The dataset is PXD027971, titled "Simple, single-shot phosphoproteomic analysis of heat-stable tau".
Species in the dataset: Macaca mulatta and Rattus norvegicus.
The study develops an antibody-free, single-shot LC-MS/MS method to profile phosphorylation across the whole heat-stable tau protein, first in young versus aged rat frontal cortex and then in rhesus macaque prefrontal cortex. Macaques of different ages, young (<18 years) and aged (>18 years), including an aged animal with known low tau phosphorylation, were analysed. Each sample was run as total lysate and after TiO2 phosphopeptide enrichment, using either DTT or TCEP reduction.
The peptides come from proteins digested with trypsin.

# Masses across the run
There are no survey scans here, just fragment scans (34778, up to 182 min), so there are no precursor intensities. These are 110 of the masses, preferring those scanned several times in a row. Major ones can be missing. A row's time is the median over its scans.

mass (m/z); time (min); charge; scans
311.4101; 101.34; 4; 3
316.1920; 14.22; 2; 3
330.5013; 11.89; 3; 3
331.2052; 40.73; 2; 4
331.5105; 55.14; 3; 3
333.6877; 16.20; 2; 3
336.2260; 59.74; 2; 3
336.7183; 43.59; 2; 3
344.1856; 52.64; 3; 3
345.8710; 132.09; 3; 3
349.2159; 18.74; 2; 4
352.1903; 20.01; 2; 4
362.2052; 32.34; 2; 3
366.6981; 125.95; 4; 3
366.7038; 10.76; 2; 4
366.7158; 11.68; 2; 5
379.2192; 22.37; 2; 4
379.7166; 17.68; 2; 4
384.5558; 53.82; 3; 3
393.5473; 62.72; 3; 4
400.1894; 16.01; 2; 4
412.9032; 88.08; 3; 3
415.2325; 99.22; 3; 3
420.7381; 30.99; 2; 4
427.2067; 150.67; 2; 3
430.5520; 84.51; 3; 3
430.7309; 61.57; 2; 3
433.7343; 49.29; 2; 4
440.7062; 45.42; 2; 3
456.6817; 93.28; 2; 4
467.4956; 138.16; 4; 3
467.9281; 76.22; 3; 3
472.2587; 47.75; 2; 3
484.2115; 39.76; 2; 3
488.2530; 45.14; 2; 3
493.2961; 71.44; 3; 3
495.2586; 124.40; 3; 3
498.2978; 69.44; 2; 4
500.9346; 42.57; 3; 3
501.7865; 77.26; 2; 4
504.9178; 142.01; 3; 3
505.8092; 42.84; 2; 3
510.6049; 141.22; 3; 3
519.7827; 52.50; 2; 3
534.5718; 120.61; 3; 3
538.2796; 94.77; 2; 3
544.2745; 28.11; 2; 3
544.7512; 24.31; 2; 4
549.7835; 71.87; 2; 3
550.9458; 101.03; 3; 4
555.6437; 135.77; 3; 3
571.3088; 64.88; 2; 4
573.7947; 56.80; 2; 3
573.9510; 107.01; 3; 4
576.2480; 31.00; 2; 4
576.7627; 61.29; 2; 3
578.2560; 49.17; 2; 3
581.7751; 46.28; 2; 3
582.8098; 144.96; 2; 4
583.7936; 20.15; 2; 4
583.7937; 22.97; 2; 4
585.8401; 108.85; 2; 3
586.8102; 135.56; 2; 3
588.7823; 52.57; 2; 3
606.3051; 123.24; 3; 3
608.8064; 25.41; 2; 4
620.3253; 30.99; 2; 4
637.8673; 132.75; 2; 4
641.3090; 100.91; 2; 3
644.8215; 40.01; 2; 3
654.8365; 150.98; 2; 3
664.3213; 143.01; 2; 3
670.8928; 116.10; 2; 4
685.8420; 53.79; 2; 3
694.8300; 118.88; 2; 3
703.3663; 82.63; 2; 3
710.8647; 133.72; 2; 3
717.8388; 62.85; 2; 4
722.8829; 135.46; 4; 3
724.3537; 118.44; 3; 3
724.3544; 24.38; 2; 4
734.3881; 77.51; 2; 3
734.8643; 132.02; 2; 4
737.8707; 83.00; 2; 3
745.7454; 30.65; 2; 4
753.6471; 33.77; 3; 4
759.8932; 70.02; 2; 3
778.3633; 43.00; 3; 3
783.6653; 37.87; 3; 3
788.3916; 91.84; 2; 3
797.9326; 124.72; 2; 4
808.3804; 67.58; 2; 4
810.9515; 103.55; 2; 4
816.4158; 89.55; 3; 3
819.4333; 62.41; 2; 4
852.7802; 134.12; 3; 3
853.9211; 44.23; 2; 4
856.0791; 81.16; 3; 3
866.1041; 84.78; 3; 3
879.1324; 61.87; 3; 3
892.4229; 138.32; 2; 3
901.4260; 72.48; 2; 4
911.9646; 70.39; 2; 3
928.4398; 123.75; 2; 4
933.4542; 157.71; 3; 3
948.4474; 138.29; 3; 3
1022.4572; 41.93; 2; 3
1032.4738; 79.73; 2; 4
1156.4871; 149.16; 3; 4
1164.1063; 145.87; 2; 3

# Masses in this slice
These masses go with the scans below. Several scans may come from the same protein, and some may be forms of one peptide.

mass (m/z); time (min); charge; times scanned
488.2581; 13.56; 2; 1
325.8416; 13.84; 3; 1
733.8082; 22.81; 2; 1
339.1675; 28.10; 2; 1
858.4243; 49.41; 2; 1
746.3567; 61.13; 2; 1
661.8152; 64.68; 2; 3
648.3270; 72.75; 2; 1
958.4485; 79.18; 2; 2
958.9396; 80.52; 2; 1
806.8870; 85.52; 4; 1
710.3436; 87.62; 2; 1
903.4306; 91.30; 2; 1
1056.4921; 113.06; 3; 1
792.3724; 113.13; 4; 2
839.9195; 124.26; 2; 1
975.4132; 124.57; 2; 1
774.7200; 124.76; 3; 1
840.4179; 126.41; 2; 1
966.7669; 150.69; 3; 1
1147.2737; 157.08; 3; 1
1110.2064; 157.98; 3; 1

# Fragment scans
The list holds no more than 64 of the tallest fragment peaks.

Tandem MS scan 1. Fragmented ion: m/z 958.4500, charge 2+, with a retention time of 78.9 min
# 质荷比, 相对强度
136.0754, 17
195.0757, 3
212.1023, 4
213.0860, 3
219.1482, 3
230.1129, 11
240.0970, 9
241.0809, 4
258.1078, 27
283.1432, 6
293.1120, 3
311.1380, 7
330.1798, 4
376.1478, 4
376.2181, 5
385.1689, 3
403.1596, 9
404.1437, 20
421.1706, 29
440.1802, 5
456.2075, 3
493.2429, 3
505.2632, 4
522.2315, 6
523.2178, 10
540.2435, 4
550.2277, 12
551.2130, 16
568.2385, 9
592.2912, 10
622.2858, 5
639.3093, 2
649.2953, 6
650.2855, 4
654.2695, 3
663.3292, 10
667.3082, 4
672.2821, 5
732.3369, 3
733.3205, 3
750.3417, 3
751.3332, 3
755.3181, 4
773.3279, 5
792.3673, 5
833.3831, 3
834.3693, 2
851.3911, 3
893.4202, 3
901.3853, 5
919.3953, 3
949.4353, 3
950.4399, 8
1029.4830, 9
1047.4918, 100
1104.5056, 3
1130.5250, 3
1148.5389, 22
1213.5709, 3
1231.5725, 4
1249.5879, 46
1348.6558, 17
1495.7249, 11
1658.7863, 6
Matched peaks: 136.0754 -> Imm-Y; 230.1129 -> a2; 240.0970 -> b2-H2O; 241.0809 -> b2-NH3; 258.1078 -> b2; 283.1432 -> int(YF-CO); 293.1120 -> int(EY); 311.1380 -> int(YF); 376.2181 -> y3; 385.1689 -> int(PGTE); 403.1596 -> b3-H2O; 404.1437 -> b3-NH3; 421.1706 -> b3; 440.1802 -> int(EYF); 456.2075 -> int(PGTEA); 505.2632 -> y4; 540.2435 -> a4; 550.2277 -> b4-H2O; 551.2130 -> b4-NH3; 568.2385 -> b4; 592.2912 -> y5; 639.3093 -> a5; 649.2953 -> b5-H2O; 650.2855 -> b5-NH3; 663.3292 -> y6; 667.3082 -> b5; 750.3417 -> b6-H2O; 751.3332 -> b6-NH3; 792.3673 -> y7; 851.3911 -> b7-H2O; 893.4202 -> y8; 949.4353 -> precursor-H2O++; 950.4399 -> y9; 1029.4830 -> y10-H2O; 1047.4918 -> y10; 1130.5250 -> y11-H2O; 1148.5389 -> y11; 1231.5725 -> y12-H2O; 1249.5879 -> y12; 1348.6558 -> y13; 1495.7249 -> y14; 1658.7863 -> y15
Match: QEYFVTTPGTEASETQK, probability 99%
From: Ankyrin 2 (ANK2, F7H4E8)

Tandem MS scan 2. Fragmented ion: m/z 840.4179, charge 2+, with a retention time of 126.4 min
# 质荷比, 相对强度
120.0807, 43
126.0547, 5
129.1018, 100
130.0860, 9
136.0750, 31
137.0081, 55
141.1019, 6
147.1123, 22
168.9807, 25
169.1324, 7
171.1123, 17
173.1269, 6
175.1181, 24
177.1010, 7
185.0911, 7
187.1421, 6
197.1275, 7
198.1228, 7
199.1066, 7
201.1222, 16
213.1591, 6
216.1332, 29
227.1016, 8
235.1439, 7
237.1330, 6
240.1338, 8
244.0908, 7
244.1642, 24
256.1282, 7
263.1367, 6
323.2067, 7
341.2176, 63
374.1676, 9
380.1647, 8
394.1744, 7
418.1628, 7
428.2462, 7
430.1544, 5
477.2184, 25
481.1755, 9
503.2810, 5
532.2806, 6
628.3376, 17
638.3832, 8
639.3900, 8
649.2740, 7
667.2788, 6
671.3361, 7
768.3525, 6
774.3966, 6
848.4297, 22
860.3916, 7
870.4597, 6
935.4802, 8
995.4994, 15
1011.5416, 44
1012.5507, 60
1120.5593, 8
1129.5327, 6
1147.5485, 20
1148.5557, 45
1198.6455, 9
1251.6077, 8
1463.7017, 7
Matched peaks: 120.0807 -> Imm-F; 129.1018 -> y1-H2O; 130.0860 -> y1-NH3; 147.1123 -> y1; 198.1228 -> b2-H2O; 199.1066 -> b2-NH3; 216.1332 -> b2; 244.1642 -> y2; 323.2067 -> y3-H2O; 341.2176 -> y3; 428.2462 -> y4; 1251.6077 -> b11; 1463.7017 -> y13
Match: KSENSKNQSTFSPPK picked at isotope +1, probability 40%; or KSENSKN(deam)QSTFSPPK, probability 10%; or KSEN(deam)SKNQSTFSPPK, probability 5%
Deamidation and a 13C precursor both add about 1 Da.
From: Uncharacterized protein (A0A5F7ZV59), if the peptide is right

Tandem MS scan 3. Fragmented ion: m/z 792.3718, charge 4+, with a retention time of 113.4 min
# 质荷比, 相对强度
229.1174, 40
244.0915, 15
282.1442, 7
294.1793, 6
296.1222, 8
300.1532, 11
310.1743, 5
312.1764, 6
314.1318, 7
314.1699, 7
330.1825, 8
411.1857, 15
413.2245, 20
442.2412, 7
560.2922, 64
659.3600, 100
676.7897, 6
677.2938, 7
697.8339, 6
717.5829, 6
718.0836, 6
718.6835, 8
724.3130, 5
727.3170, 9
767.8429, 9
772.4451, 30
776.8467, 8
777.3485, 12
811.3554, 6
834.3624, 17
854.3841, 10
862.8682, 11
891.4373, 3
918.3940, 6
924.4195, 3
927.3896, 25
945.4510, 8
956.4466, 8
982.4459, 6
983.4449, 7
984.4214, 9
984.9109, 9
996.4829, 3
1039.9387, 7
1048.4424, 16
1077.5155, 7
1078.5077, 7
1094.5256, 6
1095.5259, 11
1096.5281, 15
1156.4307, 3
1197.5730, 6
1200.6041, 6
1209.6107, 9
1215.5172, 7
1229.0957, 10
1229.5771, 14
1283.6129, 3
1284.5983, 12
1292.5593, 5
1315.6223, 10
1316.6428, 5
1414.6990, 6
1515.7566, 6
Matched peaks: 229.1174 -> b2; 244.0915 -> int(EN); 282.1442 -> b3-H2O; 296.1222 -> int(PSE-H2O); 300.1532 -> b3; 312.1764 -> y2; 314.1318 -> int(PSE); 330.1825 -> y5++; 411.1857 -> int(PPSE); 413.2245 -> y3; 442.2412 -> y7-NH3++; 560.2922 -> y4; 659.3600 -> y5; 717.5829 -> y25++++; 772.4451 -> y6; 891.4373 -> y15++; 956.4466 -> y25+++; 1200.6041 -> y10; 1284.5983 -> y22-H2O++; 1315.6223 -> y11; 1414.6990 -> y12; 1515.7566 -> y13
Match: DLAPPSEPSESFQEHTVDGENQIVFTHR, probability 90%
From: Tenascin (EGK_07387, G7NG34)

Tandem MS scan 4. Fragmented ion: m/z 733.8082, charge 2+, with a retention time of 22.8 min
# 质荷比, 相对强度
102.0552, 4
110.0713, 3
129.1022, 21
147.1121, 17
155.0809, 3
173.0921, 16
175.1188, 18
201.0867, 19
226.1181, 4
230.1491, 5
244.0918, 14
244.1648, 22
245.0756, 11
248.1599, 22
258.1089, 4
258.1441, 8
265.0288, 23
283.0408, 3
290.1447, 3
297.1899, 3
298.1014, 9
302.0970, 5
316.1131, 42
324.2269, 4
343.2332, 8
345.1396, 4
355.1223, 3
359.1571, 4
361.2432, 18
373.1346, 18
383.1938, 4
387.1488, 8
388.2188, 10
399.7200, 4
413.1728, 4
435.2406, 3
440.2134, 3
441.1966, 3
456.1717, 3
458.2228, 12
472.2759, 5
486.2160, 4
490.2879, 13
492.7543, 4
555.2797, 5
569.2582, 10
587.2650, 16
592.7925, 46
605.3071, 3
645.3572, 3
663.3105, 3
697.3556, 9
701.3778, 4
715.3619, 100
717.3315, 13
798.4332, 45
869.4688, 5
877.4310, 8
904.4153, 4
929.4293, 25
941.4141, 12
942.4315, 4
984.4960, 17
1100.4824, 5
Matched peaks: no ion series assigned
Match: unknown

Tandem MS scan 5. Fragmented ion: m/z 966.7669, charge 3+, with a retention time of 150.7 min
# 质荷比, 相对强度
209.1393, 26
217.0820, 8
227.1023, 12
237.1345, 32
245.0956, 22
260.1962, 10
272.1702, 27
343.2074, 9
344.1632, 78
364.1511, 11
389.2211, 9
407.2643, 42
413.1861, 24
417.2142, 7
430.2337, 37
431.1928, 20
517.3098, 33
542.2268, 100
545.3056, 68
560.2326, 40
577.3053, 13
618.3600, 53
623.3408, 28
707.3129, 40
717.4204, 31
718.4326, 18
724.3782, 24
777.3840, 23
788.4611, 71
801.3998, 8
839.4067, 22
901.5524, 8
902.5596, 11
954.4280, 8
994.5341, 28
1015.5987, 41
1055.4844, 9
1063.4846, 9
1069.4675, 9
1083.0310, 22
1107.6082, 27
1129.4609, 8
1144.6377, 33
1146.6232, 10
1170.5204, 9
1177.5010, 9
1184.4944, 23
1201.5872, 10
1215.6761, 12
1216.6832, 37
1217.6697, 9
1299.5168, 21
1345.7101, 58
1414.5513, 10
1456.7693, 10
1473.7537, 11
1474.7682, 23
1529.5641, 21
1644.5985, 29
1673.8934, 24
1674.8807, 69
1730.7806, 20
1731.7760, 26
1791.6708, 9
Matched peaks: 272.1702 -> y2; 343.2074 -> y3; 417.2142 -> int(GPYV); 430.2337 -> y4; 517.3098 -> a5; 545.3056 -> b5; 577.3053 -> y5; 724.3782 -> y6; 839.4067 -> y7; 954.4280 -> y8; 994.5341 -> b10; 1069.4675 -> y9; 1107.6082 -> b11; 1177.5010 -> y21++; 1184.4944 -> y10; 1299.5168 -> y11; 1414.5513 -> y12; 1529.5641 -> y13; 1644.5985 -> y14; 1791.6708 -> y15
Match: KGPYVPPPTGLFDDDDDDDDFFSAPR, probability 99%
From: FAM21/CAPZIP domain-containing protein (LOC719082, F7FAX7)

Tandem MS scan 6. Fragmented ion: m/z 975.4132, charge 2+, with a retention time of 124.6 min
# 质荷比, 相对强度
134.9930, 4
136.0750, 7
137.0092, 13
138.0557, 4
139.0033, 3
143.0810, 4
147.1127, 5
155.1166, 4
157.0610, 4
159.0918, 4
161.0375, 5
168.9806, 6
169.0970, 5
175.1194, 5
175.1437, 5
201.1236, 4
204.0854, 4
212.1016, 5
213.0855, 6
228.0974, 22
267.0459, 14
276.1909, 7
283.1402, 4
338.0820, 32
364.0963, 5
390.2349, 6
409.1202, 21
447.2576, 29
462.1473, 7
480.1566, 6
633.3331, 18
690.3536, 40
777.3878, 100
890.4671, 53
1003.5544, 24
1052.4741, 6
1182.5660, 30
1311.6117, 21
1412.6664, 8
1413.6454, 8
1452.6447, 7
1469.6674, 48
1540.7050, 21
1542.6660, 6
Matched peaks: no ion series assigned
Match: not identified

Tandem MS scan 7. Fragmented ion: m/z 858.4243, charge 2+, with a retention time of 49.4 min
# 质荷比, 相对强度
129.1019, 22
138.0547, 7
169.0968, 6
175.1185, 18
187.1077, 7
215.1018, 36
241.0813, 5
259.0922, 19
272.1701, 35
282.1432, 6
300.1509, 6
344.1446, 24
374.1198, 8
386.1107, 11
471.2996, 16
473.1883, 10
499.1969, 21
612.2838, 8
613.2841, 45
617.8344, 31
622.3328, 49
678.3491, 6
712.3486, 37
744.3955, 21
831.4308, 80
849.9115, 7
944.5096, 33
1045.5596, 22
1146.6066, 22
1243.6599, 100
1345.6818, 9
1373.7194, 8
Matched peaks: 175.1185 -> y1; 187.1077 -> a2; 215.1018 -> b2; 241.0813 -> int(EE-H2O); 259.0922 -> int(EE); 272.1701 -> y2; 344.1446 -> b3; 374.1198 -> int(DEE); 471.2996 -> y4; 473.1883 -> b4; 622.3328 -> y12++; 678.3491 -> y13-NH3++; 744.3955 -> y7; 831.4308 -> y8; 849.9115 -> precursor-NH3++; 944.5096 -> y9; 1045.5596 -> y10; 1146.6066 -> y11; 1243.6599 -> y12
Match: VDEEPTTLSSGEAKPR, probability 99%
From: FAM21/CAPZIP domain-containing protein (LOC719082, F7FAX7)

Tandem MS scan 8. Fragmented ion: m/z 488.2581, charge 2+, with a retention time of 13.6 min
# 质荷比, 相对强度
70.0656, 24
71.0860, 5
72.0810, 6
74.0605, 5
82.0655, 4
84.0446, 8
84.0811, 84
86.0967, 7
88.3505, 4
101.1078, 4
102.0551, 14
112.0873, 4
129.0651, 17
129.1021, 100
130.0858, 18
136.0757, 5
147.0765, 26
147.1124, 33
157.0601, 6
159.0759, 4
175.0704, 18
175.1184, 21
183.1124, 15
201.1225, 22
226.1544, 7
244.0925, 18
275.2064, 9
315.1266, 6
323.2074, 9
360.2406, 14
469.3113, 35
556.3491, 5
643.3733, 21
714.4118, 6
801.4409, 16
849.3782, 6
Matched peaks: 70.0656 -> Imm-P; 84.0811 -> Imm-K-NH3; 101.1078 -> Imm-K; 129.1021 -> y1-H2O; 130.0858 -> y1-NH3; 147.0765 -> a2; 147.1124 -> y1; 157.0601 -> b2-H2O; 175.0704 -> b2; 244.0925 -> b3-H2O; 275.2064 -> y2; 315.1266 -> b4-H2O; 323.2074 -> int(PPK); 469.3113 -> y4; 643.3733 -> y6; 714.4118 -> y7; 801.4409 -> y8
Match: SSSASSPPKK, probability 99%
From: Methyl-CpG-binding protein 2 (MECP2, I2CX16)

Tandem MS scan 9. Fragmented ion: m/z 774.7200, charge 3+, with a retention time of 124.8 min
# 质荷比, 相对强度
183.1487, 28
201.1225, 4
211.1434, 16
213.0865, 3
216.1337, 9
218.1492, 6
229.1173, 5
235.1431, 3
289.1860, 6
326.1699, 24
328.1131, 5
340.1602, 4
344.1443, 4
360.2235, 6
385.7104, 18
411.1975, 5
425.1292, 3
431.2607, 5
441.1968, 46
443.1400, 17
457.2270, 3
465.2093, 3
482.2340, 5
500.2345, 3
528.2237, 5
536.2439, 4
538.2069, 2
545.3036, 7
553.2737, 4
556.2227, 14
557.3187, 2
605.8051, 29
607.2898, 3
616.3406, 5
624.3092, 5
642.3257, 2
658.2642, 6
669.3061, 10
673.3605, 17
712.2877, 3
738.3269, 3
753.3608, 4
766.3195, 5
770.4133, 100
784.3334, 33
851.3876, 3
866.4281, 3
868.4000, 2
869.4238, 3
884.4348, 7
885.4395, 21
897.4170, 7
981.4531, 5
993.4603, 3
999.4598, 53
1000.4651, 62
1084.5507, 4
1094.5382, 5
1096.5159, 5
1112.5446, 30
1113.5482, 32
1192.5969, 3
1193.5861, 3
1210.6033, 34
Matched peaks: no ion series assigned
Match: unidentified

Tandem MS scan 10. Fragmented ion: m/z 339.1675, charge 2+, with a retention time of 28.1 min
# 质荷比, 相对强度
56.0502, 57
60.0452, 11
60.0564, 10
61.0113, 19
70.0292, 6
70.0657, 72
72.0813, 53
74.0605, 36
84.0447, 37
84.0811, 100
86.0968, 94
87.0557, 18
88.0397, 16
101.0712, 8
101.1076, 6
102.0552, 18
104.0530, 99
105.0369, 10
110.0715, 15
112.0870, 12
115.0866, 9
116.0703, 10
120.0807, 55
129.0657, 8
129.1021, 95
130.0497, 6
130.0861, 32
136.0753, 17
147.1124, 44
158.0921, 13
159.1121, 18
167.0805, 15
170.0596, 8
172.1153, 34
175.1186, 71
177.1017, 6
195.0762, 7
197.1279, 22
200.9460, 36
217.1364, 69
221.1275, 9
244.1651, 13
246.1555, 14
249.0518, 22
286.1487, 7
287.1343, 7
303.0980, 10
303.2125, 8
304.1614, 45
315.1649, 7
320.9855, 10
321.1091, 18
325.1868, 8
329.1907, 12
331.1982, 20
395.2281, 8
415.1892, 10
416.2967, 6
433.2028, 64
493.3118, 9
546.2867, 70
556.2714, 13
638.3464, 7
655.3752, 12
Matched peaks: 60.0452 -> a1; 70.0657 -> Imm-P; 84.0811 -> Imm-K-NH3; 101.1076 -> Imm-K; 104.0530 -> Imm-M; 129.1021 -> y1-H2O; 130.0861 -> y1-NH3; 147.1124 -> y1; 221.1275 -> y5-H2O++; 244.1651 -> y2; 287.1343 -> y6-NH3++; 331.1982 -> y3
Match: SMGASPK, probability 40%
From: HECT-type E3 ubiquitin transferase (HECW2, G7N8J7), if the peptide is right

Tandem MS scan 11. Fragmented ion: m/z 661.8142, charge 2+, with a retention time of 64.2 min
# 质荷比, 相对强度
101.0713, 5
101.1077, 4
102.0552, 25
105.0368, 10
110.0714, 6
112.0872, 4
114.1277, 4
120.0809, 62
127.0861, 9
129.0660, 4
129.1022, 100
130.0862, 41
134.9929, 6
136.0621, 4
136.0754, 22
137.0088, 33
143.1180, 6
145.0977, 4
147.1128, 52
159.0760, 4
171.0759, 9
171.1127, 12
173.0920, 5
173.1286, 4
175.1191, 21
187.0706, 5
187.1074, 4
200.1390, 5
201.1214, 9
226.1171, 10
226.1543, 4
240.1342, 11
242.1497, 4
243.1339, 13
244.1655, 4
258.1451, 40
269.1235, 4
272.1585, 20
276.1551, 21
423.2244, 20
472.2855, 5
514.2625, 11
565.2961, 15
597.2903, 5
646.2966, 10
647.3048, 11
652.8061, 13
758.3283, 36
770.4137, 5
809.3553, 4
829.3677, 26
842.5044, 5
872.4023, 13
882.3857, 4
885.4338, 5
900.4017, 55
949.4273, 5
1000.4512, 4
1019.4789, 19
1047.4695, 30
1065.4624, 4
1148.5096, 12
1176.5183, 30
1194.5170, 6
Matched peaks: 101.1077 -> Imm-K; 102.0552 -> a1; 112.0872 -> Imm-R-NH3; 120.0809 -> Imm-F; 129.1022 -> y1-H2O; 130.0862 -> y1-NH3; 147.1128 -> y1; 159.0760 -> int(DA-CO); 187.0706 -> int(DA); 258.1451 -> y2-H2O; 269.1235 -> b2-NH3; 276.1551 -> y2; 423.2244 -> y3; 514.2625 -> b4; 565.2961 -> y5; 597.2903 -> y10++; 652.8061 -> precursor-H2O++; 758.3283 -> b6; 809.3553 -> y7; 829.3677 -> b7; 882.3857 -> b8-H2O; 900.4017 -> b8; 1019.4789 -> y9-H2O; 1047.4695 -> b9; 1176.5183 -> b10
Match: ERLDEDAAFEK, probability 99%
From: Ankyrin 2 (ANK2, F7H4E8)

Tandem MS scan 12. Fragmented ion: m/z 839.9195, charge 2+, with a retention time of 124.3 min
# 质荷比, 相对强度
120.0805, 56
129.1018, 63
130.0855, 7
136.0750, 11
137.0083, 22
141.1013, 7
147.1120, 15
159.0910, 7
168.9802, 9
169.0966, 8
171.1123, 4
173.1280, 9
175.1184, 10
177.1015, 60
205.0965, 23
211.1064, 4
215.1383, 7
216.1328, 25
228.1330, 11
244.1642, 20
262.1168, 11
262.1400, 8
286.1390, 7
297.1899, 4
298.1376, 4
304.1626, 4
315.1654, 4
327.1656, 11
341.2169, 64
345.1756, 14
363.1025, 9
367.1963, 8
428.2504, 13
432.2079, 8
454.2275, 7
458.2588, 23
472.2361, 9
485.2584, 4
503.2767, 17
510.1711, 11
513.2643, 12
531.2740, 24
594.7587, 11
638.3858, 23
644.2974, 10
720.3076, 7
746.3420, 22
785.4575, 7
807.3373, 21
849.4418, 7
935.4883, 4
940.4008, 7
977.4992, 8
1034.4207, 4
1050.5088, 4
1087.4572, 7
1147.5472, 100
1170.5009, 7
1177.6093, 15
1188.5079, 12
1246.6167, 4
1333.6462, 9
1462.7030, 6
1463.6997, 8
Matched peaks: 120.0805 -> Imm-F; 129.1018 -> y1-H2O; 130.0855 -> y1-NH3; 147.1120 -> y1; 216.1328 -> b2; 244.1642 -> y2; 327.1656 -> b3-H2O; 341.2169 -> y3; 345.1756 -> b3; 428.2504 -> y4; 1463.6997 -> y13
Match: KSENSKNQSTFSPPK, probability 70%
From: Uncharacterized protein (A0A5F7ZV59), if the peptide is right

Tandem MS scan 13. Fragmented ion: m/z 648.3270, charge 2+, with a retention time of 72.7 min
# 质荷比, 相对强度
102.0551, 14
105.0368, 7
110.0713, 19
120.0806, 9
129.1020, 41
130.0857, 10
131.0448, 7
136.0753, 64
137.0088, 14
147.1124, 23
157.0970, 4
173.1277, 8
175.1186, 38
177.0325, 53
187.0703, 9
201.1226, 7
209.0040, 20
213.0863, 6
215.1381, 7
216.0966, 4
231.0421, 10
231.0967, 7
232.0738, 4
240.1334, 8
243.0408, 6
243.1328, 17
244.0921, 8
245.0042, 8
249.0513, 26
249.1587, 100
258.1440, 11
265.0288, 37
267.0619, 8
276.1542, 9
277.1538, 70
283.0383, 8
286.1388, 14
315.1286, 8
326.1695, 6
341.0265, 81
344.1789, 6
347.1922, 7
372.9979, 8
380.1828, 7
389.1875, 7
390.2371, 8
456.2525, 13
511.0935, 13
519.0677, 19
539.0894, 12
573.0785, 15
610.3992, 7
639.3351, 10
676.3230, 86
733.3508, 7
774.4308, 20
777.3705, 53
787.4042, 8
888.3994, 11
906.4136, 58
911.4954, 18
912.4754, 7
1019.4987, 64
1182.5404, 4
Matched peaks: 102.0551 -> Imm-E; 136.0753 -> Imm-Y; 175.1186 -> y1; 213.0863 -> int(Q(deam)T-H2O); 215.1381 -> int(LQ(deam)-CO); 231.0967 -> int(Q(deam)T); 243.1328 -> int(LQ(deam)); 249.1587 -> a2; 277.1538 -> b2; 286.1388 -> int(PTS); 326.1695 -> int(LQ(deam)T-H2O); 344.1789 -> int(LQ(deam)T); 380.1828 -> y7-H2O++; 389.1875 -> y7++; 390.2371 -> b3; 676.3230 -> y6; 777.3705 -> y7; 888.3994 -> y8-H2O; 906.4136 -> y8; 1019.4987 -> y9
Match: LYLQ(deam)TPTSSER, probability 99%
From: Ankyrin 2 (ANK2, F7H4E8)

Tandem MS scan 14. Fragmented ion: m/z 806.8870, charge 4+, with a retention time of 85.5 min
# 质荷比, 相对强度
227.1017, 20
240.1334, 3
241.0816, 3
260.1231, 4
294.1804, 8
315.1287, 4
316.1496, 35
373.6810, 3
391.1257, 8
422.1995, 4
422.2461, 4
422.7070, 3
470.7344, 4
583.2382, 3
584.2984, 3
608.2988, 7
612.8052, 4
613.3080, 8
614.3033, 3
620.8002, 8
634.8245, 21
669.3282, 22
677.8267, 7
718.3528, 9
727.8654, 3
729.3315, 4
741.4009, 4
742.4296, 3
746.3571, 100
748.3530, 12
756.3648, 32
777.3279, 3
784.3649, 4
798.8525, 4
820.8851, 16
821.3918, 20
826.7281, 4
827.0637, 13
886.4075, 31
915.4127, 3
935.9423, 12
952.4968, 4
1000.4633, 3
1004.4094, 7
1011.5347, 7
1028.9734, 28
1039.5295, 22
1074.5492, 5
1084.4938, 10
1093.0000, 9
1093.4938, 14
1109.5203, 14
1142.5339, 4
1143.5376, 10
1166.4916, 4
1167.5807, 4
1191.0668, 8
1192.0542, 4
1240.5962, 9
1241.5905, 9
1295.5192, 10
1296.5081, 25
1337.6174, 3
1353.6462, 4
Matched peaks: no ion series assigned
Match: no confident match

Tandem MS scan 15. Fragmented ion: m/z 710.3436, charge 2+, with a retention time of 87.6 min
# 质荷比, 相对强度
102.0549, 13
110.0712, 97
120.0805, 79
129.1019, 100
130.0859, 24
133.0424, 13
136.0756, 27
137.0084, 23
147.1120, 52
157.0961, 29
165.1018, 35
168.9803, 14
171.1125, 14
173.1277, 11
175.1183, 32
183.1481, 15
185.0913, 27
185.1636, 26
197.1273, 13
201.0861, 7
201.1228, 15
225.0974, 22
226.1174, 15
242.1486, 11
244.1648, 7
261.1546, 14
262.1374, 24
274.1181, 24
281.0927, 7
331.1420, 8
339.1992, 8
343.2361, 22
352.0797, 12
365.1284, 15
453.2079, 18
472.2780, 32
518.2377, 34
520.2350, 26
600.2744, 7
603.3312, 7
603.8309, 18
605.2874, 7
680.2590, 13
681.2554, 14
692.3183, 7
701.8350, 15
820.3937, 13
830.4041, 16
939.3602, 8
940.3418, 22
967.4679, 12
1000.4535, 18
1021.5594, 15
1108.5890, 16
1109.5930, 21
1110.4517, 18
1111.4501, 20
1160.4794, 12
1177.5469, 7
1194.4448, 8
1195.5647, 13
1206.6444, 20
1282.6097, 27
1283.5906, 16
Matched peaks: 110.0712 -> Imm-H; 120.0805 -> Imm-F; 129.1019 -> y1-H2O; 130.0859 -> y1-NH3; 147.1120 -> y1; 225.0974 -> b2; 262.1374 -> y2; 453.2079 -> b4; 472.2780 -> y4; 600.2744 -> b5; 820.3937 -> y8; 967.4679 -> y9; 1195.5647 -> y11; 1282.6097 -> y12
Match: HSDLFSSSSPLDK, probability 99%
From: FAM21/CAPZIP domain-containing protein (LOC719082, F7FAX7)

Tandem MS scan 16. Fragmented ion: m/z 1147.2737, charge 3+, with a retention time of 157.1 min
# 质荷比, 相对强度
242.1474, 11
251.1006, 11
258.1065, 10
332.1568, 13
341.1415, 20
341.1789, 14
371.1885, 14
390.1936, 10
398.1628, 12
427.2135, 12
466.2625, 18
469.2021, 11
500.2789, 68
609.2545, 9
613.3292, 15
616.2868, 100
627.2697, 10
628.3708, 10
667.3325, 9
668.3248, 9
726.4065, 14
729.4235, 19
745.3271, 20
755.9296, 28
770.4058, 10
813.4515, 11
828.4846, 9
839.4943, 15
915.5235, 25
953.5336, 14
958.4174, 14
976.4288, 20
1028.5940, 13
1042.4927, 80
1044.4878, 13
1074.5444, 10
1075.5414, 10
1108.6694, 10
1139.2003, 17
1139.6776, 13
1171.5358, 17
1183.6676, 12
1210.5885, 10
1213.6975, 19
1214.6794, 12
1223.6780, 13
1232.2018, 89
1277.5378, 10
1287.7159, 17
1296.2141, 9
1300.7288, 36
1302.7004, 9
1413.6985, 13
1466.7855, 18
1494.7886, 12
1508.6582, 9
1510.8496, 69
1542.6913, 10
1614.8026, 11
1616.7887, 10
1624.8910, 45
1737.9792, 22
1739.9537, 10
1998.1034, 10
Matched peaks: 242.1474 -> int(QL); 251.1006 -> b2; 332.1568 -> b3-H2O; 341.1415 -> int(DQP); 466.2625 -> int(PPTGI); 469.2021 -> int(PGADQ); 500.2789 -> y4; 613.3292 -> int(PPTGIF); 628.3708 -> y5; 729.4235 -> y6; 755.9296 -> y14++; 828.4846 -> y7; 915.5235 -> y8; 958.4174 -> b10-H2O; 976.4288 -> b10; 1028.5940 -> y9; 1183.6676 -> y22++; 1213.6975 -> y11; 1223.6780 -> y23-NH3++; 1232.2018 -> y23++; 1287.7159 -> y24-NH3++; 1296.2141 -> y24++; 1300.7288 -> y12; 1494.7886 -> y29++; 1510.8496 -> y14; 1624.8910 -> y15; 1737.9792 -> y16; 1998.1034 -> y18
Match: YSVTGPGADQPPTGIFIINPISGQLSVTKPLDR picked at isotope +1, probability 85%
From: Cadherin-2 (CDH2, F6WI86)

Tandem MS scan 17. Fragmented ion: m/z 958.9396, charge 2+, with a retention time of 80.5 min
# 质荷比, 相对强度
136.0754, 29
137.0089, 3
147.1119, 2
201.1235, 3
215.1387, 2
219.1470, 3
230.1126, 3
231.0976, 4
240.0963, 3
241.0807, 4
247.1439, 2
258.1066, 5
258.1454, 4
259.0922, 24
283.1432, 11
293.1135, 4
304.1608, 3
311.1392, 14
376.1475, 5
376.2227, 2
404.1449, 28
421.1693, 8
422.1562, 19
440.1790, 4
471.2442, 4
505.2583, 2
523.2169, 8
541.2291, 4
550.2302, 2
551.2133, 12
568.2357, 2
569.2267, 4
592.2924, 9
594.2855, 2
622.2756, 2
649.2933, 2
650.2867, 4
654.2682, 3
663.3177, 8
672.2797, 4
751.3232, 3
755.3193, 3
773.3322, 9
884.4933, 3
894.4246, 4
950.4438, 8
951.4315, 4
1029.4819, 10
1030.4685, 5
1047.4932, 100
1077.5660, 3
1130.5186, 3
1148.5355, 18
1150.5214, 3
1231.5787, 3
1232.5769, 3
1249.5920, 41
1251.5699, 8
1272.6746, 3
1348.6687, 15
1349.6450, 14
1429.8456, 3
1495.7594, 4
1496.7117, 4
Against scan 1, the neutral mass is about 0.98 Da heavier. The peaks in common include scan 1's y4, y5, y6, y9, y10, y11, y12 and y13. Shifted by that mass: that scan's b2 to 259.0922, b3 to 422.1562, b4 to 569.2267.
Matched peaks: 136.0754 -> Imm-Y; 147.1119 -> y1; 201.1235 -> int(VT); 219.1470 -> int(FV-CO); 230.1126 -> int(TQ); 231.0976 -> a2; 241.0807 -> b2-H2O; 247.1439 -> int(FV); 258.1454 -> y2-NH3; 259.0922 -> b2; 283.1432 -> int(YF-CO); 293.1135 -> int(EY); 311.1392 -> int(YF); 376.2227 -> y3; 404.1449 -> b3-H2O; 422.1562 -> b3; 440.1790 -> int(EYF); 505.2583 -> y4; 541.2291 -> a4; 551.2133 -> b4-H2O; 569.2267 -> b4; 592.2924 -> y5; 650.2867 -> b5-H2O; 663.3177 -> y6; 751.3232 -> b6-H2O; 894.4246 -> y16++; 950.4438 -> y9; 1029.4819 -> y10-H2O; 1030.4685 -> y10-NH3; 1047.4932 -> y10; 1130.5186 -> y11-H2O; 1148.5355 -> y11; 1231.5787 -> y12-H2O; 1232.5769 -> y12-NH3; 1249.5920 -> y12; 1348.6687 -> y13
Match: Q(deam)EYFVTTPGTEASETQK, probability 70%; or QEYFVTTPGTEASETQK picked at isotope +1, probability 15%
Deamidation and a 13C precursor both add about 1 Da.
From: Ankyrin 2 (ANK2, F7H4E8)

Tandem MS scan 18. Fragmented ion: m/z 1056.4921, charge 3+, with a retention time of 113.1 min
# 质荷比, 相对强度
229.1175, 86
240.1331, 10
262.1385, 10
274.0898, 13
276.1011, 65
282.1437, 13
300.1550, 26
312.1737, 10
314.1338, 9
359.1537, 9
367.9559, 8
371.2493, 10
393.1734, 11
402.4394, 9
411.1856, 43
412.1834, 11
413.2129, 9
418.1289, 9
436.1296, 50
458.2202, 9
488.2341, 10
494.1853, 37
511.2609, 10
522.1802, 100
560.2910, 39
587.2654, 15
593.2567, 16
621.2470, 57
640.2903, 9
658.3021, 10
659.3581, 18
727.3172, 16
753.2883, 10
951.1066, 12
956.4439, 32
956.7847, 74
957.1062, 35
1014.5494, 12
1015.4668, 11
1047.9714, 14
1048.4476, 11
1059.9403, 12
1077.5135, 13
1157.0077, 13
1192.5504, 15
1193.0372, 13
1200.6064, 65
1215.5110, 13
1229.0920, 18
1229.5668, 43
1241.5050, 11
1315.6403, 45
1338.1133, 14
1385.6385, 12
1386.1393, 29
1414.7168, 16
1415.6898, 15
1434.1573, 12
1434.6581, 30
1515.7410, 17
Relative to scan 3, the neutral mass is about 1.00 Da heavier. Shared peaks include scan 3's b3, y2, y4, y5, y10, y11, y12 and y13.
Matched peaks: 229.1175 -> b2; 282.1437 -> b3-H2O; 300.1550 -> b3; 312.1737 -> y2; 314.1338 -> int(PSE); 411.1856 -> int(PPSE); 560.2910 -> y4; 659.3581 -> y5; 1014.5494 -> y8; 1200.6064 -> y10; 1229.5668 -> y21++; 1315.6403 -> y11; 1386.1393 -> y24++; 1414.7168 -> y12; 1434.6581 -> y25++; 1515.7410 -> y13
Match: DLAPPSEPSESFQ(deam)EHTVDGENQIVFTHR, probability 75%
From: Tenascin (EGK_07387, G7NG34), if the peptide is right

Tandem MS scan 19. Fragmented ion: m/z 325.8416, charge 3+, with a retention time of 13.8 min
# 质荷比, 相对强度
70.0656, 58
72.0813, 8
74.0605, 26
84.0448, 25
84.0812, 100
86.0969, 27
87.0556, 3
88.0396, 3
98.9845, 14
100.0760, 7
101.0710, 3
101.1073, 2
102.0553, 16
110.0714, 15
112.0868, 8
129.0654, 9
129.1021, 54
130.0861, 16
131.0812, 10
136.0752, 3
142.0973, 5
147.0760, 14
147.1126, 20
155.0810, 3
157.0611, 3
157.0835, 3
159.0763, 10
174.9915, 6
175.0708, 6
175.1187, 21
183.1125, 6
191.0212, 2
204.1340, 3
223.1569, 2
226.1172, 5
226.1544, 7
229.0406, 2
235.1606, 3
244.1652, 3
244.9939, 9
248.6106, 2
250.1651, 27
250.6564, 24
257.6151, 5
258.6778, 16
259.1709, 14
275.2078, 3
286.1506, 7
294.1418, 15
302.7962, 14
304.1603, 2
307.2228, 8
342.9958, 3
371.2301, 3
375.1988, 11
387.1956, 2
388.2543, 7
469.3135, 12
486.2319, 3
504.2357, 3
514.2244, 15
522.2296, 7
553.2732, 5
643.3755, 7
Same neutral mass as scan 8, in a different charge state and at about the same time. Recurring here: that scan's b2, y1, y2, y4 and y6.
Matched peaks: 70.0656 -> Imm-P; 74.0605 -> y1++; 84.0812 -> Imm-K-NH3; 101.1073 -> Imm-K; 129.1021 -> y1-H2O; 130.0861 -> y1-NH3; 147.0760 -> a2; 147.1126 -> y1; 157.0611 -> b2-H2O; 175.0708 -> b2; 235.1606 -> y4++; 275.2078 -> y2; 469.3135 -> y4; 643.3755 -> y6
Match: SSSASSPPKK, probability 99%
From: Methyl-CpG-binding protein 2 (MECP2, I2CX16)

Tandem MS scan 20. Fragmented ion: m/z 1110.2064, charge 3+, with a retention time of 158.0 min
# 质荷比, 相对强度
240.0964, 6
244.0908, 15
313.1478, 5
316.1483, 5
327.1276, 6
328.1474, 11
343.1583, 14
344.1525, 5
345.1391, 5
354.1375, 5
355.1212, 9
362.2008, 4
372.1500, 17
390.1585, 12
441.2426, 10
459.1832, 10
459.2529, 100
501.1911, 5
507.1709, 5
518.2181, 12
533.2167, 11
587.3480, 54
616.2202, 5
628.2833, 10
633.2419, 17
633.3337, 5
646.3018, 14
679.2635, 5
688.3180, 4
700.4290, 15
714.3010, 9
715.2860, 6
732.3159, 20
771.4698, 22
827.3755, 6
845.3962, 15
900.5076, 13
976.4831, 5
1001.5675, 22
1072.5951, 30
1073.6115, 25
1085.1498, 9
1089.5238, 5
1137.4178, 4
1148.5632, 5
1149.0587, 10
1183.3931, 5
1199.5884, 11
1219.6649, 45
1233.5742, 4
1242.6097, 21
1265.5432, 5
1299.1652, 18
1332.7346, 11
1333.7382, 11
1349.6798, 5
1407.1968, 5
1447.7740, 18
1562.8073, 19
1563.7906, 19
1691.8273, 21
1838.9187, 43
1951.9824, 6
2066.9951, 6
Matched peaks: 244.0908 -> b3-H2O; 313.1478 -> int(PSQ); 327.1276 -> int(TQD-H2O); 343.1583 -> int(QDV); 344.1525 -> int(SQQ); 345.1391 -> int(TQD); 362.2008 -> y3; 372.1500 -> b4-H2O; 390.1585 -> b4; 441.2426 -> y4-H2O; 459.1832 -> int(SQQD); 459.2529 -> y4; 501.1911 -> b5-NH3; 507.1709 -> int(FEDD); 518.2181 -> b5; 587.3480 -> y5; 616.2202 -> b6-NH3; 633.2419 -> b6; 700.4290 -> y6; 714.3010 -> b7-H2O; 715.2860 -> b7-NH3; 732.3159 -> b7; 771.4698 -> y7; 827.3755 -> b8-H2O; 845.3962 -> b8; 900.5076 -> y8; 1001.5675 -> y9; 1072.5951 -> y10; 1089.5238 -> y19-NH3++; 1148.5632 -> y20++; 1149.0587 -> y20++ iso1; 1219.6649 -> y11; 1242.6097 -> y22++; 1299.1652 -> y23++; 1332.7346 -> y12; 1333.7382 -> y12 iso1; 1447.7740 -> y13; 1562.8073 -> y14; 1691.8273 -> y15; 1838.9187 -> y16; 1951.9824 -> y17; 2066.9951 -> y18
Match: SSSQQDVISTTQDIFEDDIFATEAIKPSQK, probability 99%
From: FAM21/CAPZIP domain-containing protein (LOC719082, F7FAX7)

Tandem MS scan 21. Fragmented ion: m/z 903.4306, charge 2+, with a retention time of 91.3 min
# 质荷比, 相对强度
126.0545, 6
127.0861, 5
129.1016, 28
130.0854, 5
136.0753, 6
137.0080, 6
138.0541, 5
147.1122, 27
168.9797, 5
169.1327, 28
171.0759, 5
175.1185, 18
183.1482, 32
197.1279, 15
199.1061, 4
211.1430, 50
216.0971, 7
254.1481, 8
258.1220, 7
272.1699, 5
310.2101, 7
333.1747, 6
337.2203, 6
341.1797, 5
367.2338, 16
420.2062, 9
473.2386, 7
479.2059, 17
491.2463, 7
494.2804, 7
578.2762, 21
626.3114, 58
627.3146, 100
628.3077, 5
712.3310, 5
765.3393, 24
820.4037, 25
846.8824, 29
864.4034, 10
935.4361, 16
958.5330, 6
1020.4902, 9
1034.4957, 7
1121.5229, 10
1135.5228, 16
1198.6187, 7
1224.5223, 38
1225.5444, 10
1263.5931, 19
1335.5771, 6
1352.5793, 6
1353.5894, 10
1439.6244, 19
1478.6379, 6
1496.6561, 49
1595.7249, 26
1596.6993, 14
Matched peaks: 129.1016 -> y1-H2O; 130.0854 -> y1-NH3; 147.1122 -> y1; 169.1327 -> int(PV-CO); 183.1482 -> a2; 197.1279 -> int(PV); 211.1430 -> b2; 216.0971 -> int(SQ); 254.1481 -> int(PVG); 310.2101 -> b3; 333.1747 -> y3; 341.1797 -> int(PVGS); 367.2338 -> b4; 420.2062 -> y4; 473.2386 -> y5-H2O; 491.2463 -> y5; 578.2762 -> y6; 820.4037 -> y8; 846.8824 -> y17++; 935.4361 -> y9; 1034.4957 -> y10; 1121.5229 -> y11; 1224.5223 -> y12; 1335.5771 -> y13-NH3; 1352.5793 -> y13; 1353.5894 -> y13 iso1; 1439.6244 -> y14; 1478.6379 -> y15-H2O; 1496.6561 -> y15; 1595.7249 -> y16
Match: LPVGSQCSVDLESASGEK, probability 99%
From: Tenascin (EGK_07387, G7NG34)

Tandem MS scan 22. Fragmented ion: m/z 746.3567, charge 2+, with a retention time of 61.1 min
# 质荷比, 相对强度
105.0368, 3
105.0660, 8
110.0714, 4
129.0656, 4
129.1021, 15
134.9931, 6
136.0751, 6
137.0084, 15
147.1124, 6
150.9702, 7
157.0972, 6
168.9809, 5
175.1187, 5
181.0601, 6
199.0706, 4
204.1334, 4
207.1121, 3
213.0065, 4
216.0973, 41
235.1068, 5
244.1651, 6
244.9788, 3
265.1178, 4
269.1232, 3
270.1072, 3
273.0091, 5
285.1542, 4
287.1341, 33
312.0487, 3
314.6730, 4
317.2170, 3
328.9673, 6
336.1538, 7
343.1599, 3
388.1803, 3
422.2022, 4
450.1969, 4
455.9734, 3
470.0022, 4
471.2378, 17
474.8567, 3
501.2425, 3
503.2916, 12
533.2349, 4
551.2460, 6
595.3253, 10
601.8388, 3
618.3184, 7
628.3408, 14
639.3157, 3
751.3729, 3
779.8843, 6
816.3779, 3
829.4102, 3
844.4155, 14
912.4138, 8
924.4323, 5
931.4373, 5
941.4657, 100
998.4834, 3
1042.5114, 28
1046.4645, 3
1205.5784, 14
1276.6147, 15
Matched peaks: 136.0751 -> Imm-Y; 175.1187 -> y1; 199.0706 -> b2-NH3; 207.1121 -> int(AY-CO); 216.0973 -> b2; 235.1068 -> int(AY); 265.1178 -> int(YT); 269.1232 -> b3-H2O; 270.1072 -> b3-NH3; 287.1341 -> b3; 336.1538 -> int(AYT); 422.2022 -> a4; 450.1969 -> b4; 471.2378 -> y8++; 503.2916 -> y4; 533.2349 -> b5-H2O; 551.2460 -> b5; 618.3184 -> y5; 844.4155 -> y7; 924.4323 -> y8-NH3; 941.4657 -> y8; 1042.5114 -> y9; 1205.5784 -> y10; 1276.6147 -> y11
Match: SQAYTPPEDLQSR, probability 99%
From: Large ribosomal subunit protein mL50 (MRPL50, F7HT84)

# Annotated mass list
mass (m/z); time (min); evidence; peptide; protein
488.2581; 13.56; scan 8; SSSASSPPKK; MECP2
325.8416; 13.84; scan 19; SSSASSPPKK; MECP2
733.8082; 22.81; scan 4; unassigned; -
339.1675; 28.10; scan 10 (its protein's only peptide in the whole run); SMGASPK (only a guess); HECW2, if the peptide is right (rests on one peptide)
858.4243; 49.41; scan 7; VDEEPTTLSSGEAKPR; FAM21/CAPZIP domain-containing protein (F7FAX7)
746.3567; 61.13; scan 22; SQAYTPPEDLQSR; MRPL50
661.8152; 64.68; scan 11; ERLDEDAAFEK; ANK2
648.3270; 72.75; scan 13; LYLQ(deam)TPTSSER; ANK2
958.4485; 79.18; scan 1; QEYFVTTPGTEASETQK; ANK2
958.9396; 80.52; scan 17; Q(deam)EYFVTTPGTEASETQK (uncertain); ANK2
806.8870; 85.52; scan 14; unassigned; -
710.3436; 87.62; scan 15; HSDLFSSSSPLDK; FAM21/CAPZIP domain-containing protein (F7FAX7)
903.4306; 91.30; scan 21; LPVGSQCSVDLESASGEK; Tenascin (G7NG34)
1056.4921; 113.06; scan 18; DLAPPSEPSESFQ(deam)EHTVDGENQIVFTHR (uncertain); Tenascin (G7NG34), if the peptide is right
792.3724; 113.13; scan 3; DLAPPSEPSESFQEHTVDGENQIVFTHR; Tenascin (G7NG34)
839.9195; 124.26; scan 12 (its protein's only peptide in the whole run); KSENSKNQSTFSPPK (uncertain); Uncharacterized protein (A0A5F7ZV59), if the peptide is right (rests on one peptide)
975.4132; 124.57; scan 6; unassigned; -
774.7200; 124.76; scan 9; unassigned; -
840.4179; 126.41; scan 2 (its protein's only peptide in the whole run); KSENSKNQSTFSPPK picked at isotope +1 (only a guess); Uncharacterized protein (A0A5F7ZV59), if the peptide is right (rests on one peptide)
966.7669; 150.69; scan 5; KGPYVPPPTGLFDDDDDDDDFFSAPR; FAM21/CAPZIP domain-containing protein (F7FAX7)
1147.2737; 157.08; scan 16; YSVTGPGADQPPTGIFIINPISGQLSVTKPLDR picked at isotope +1; CDH2
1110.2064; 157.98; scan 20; SSSQQDVISTTQDIFEDDIFATEAIKPSQK; FAM21/CAPZIP domain-containing protein (F7FAX7)

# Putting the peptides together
- Scans 1, 11, 13 and 17: 3 peptides of Ankyrin 2 (ANK2, F7H4E8). These scans cover residues 3766-3782, 3806-3816 and 3856-3866 of its 4045 residues.
- Scans 3 and 21: 2 peptides of Tenascin (EGK_07387, G7NG34). These scans cover residues 58-103 of its 2201 residues. Scan 18 may belong here too.
- Scans 5, 7, 15 and 20: 4 peptides of FAM21/CAPZIP domain-containing protein (LOC719082, F7FAX7). These scans cover residues 305-320, 440-465, 777-789 and 1215-1244 of its 1335 residues.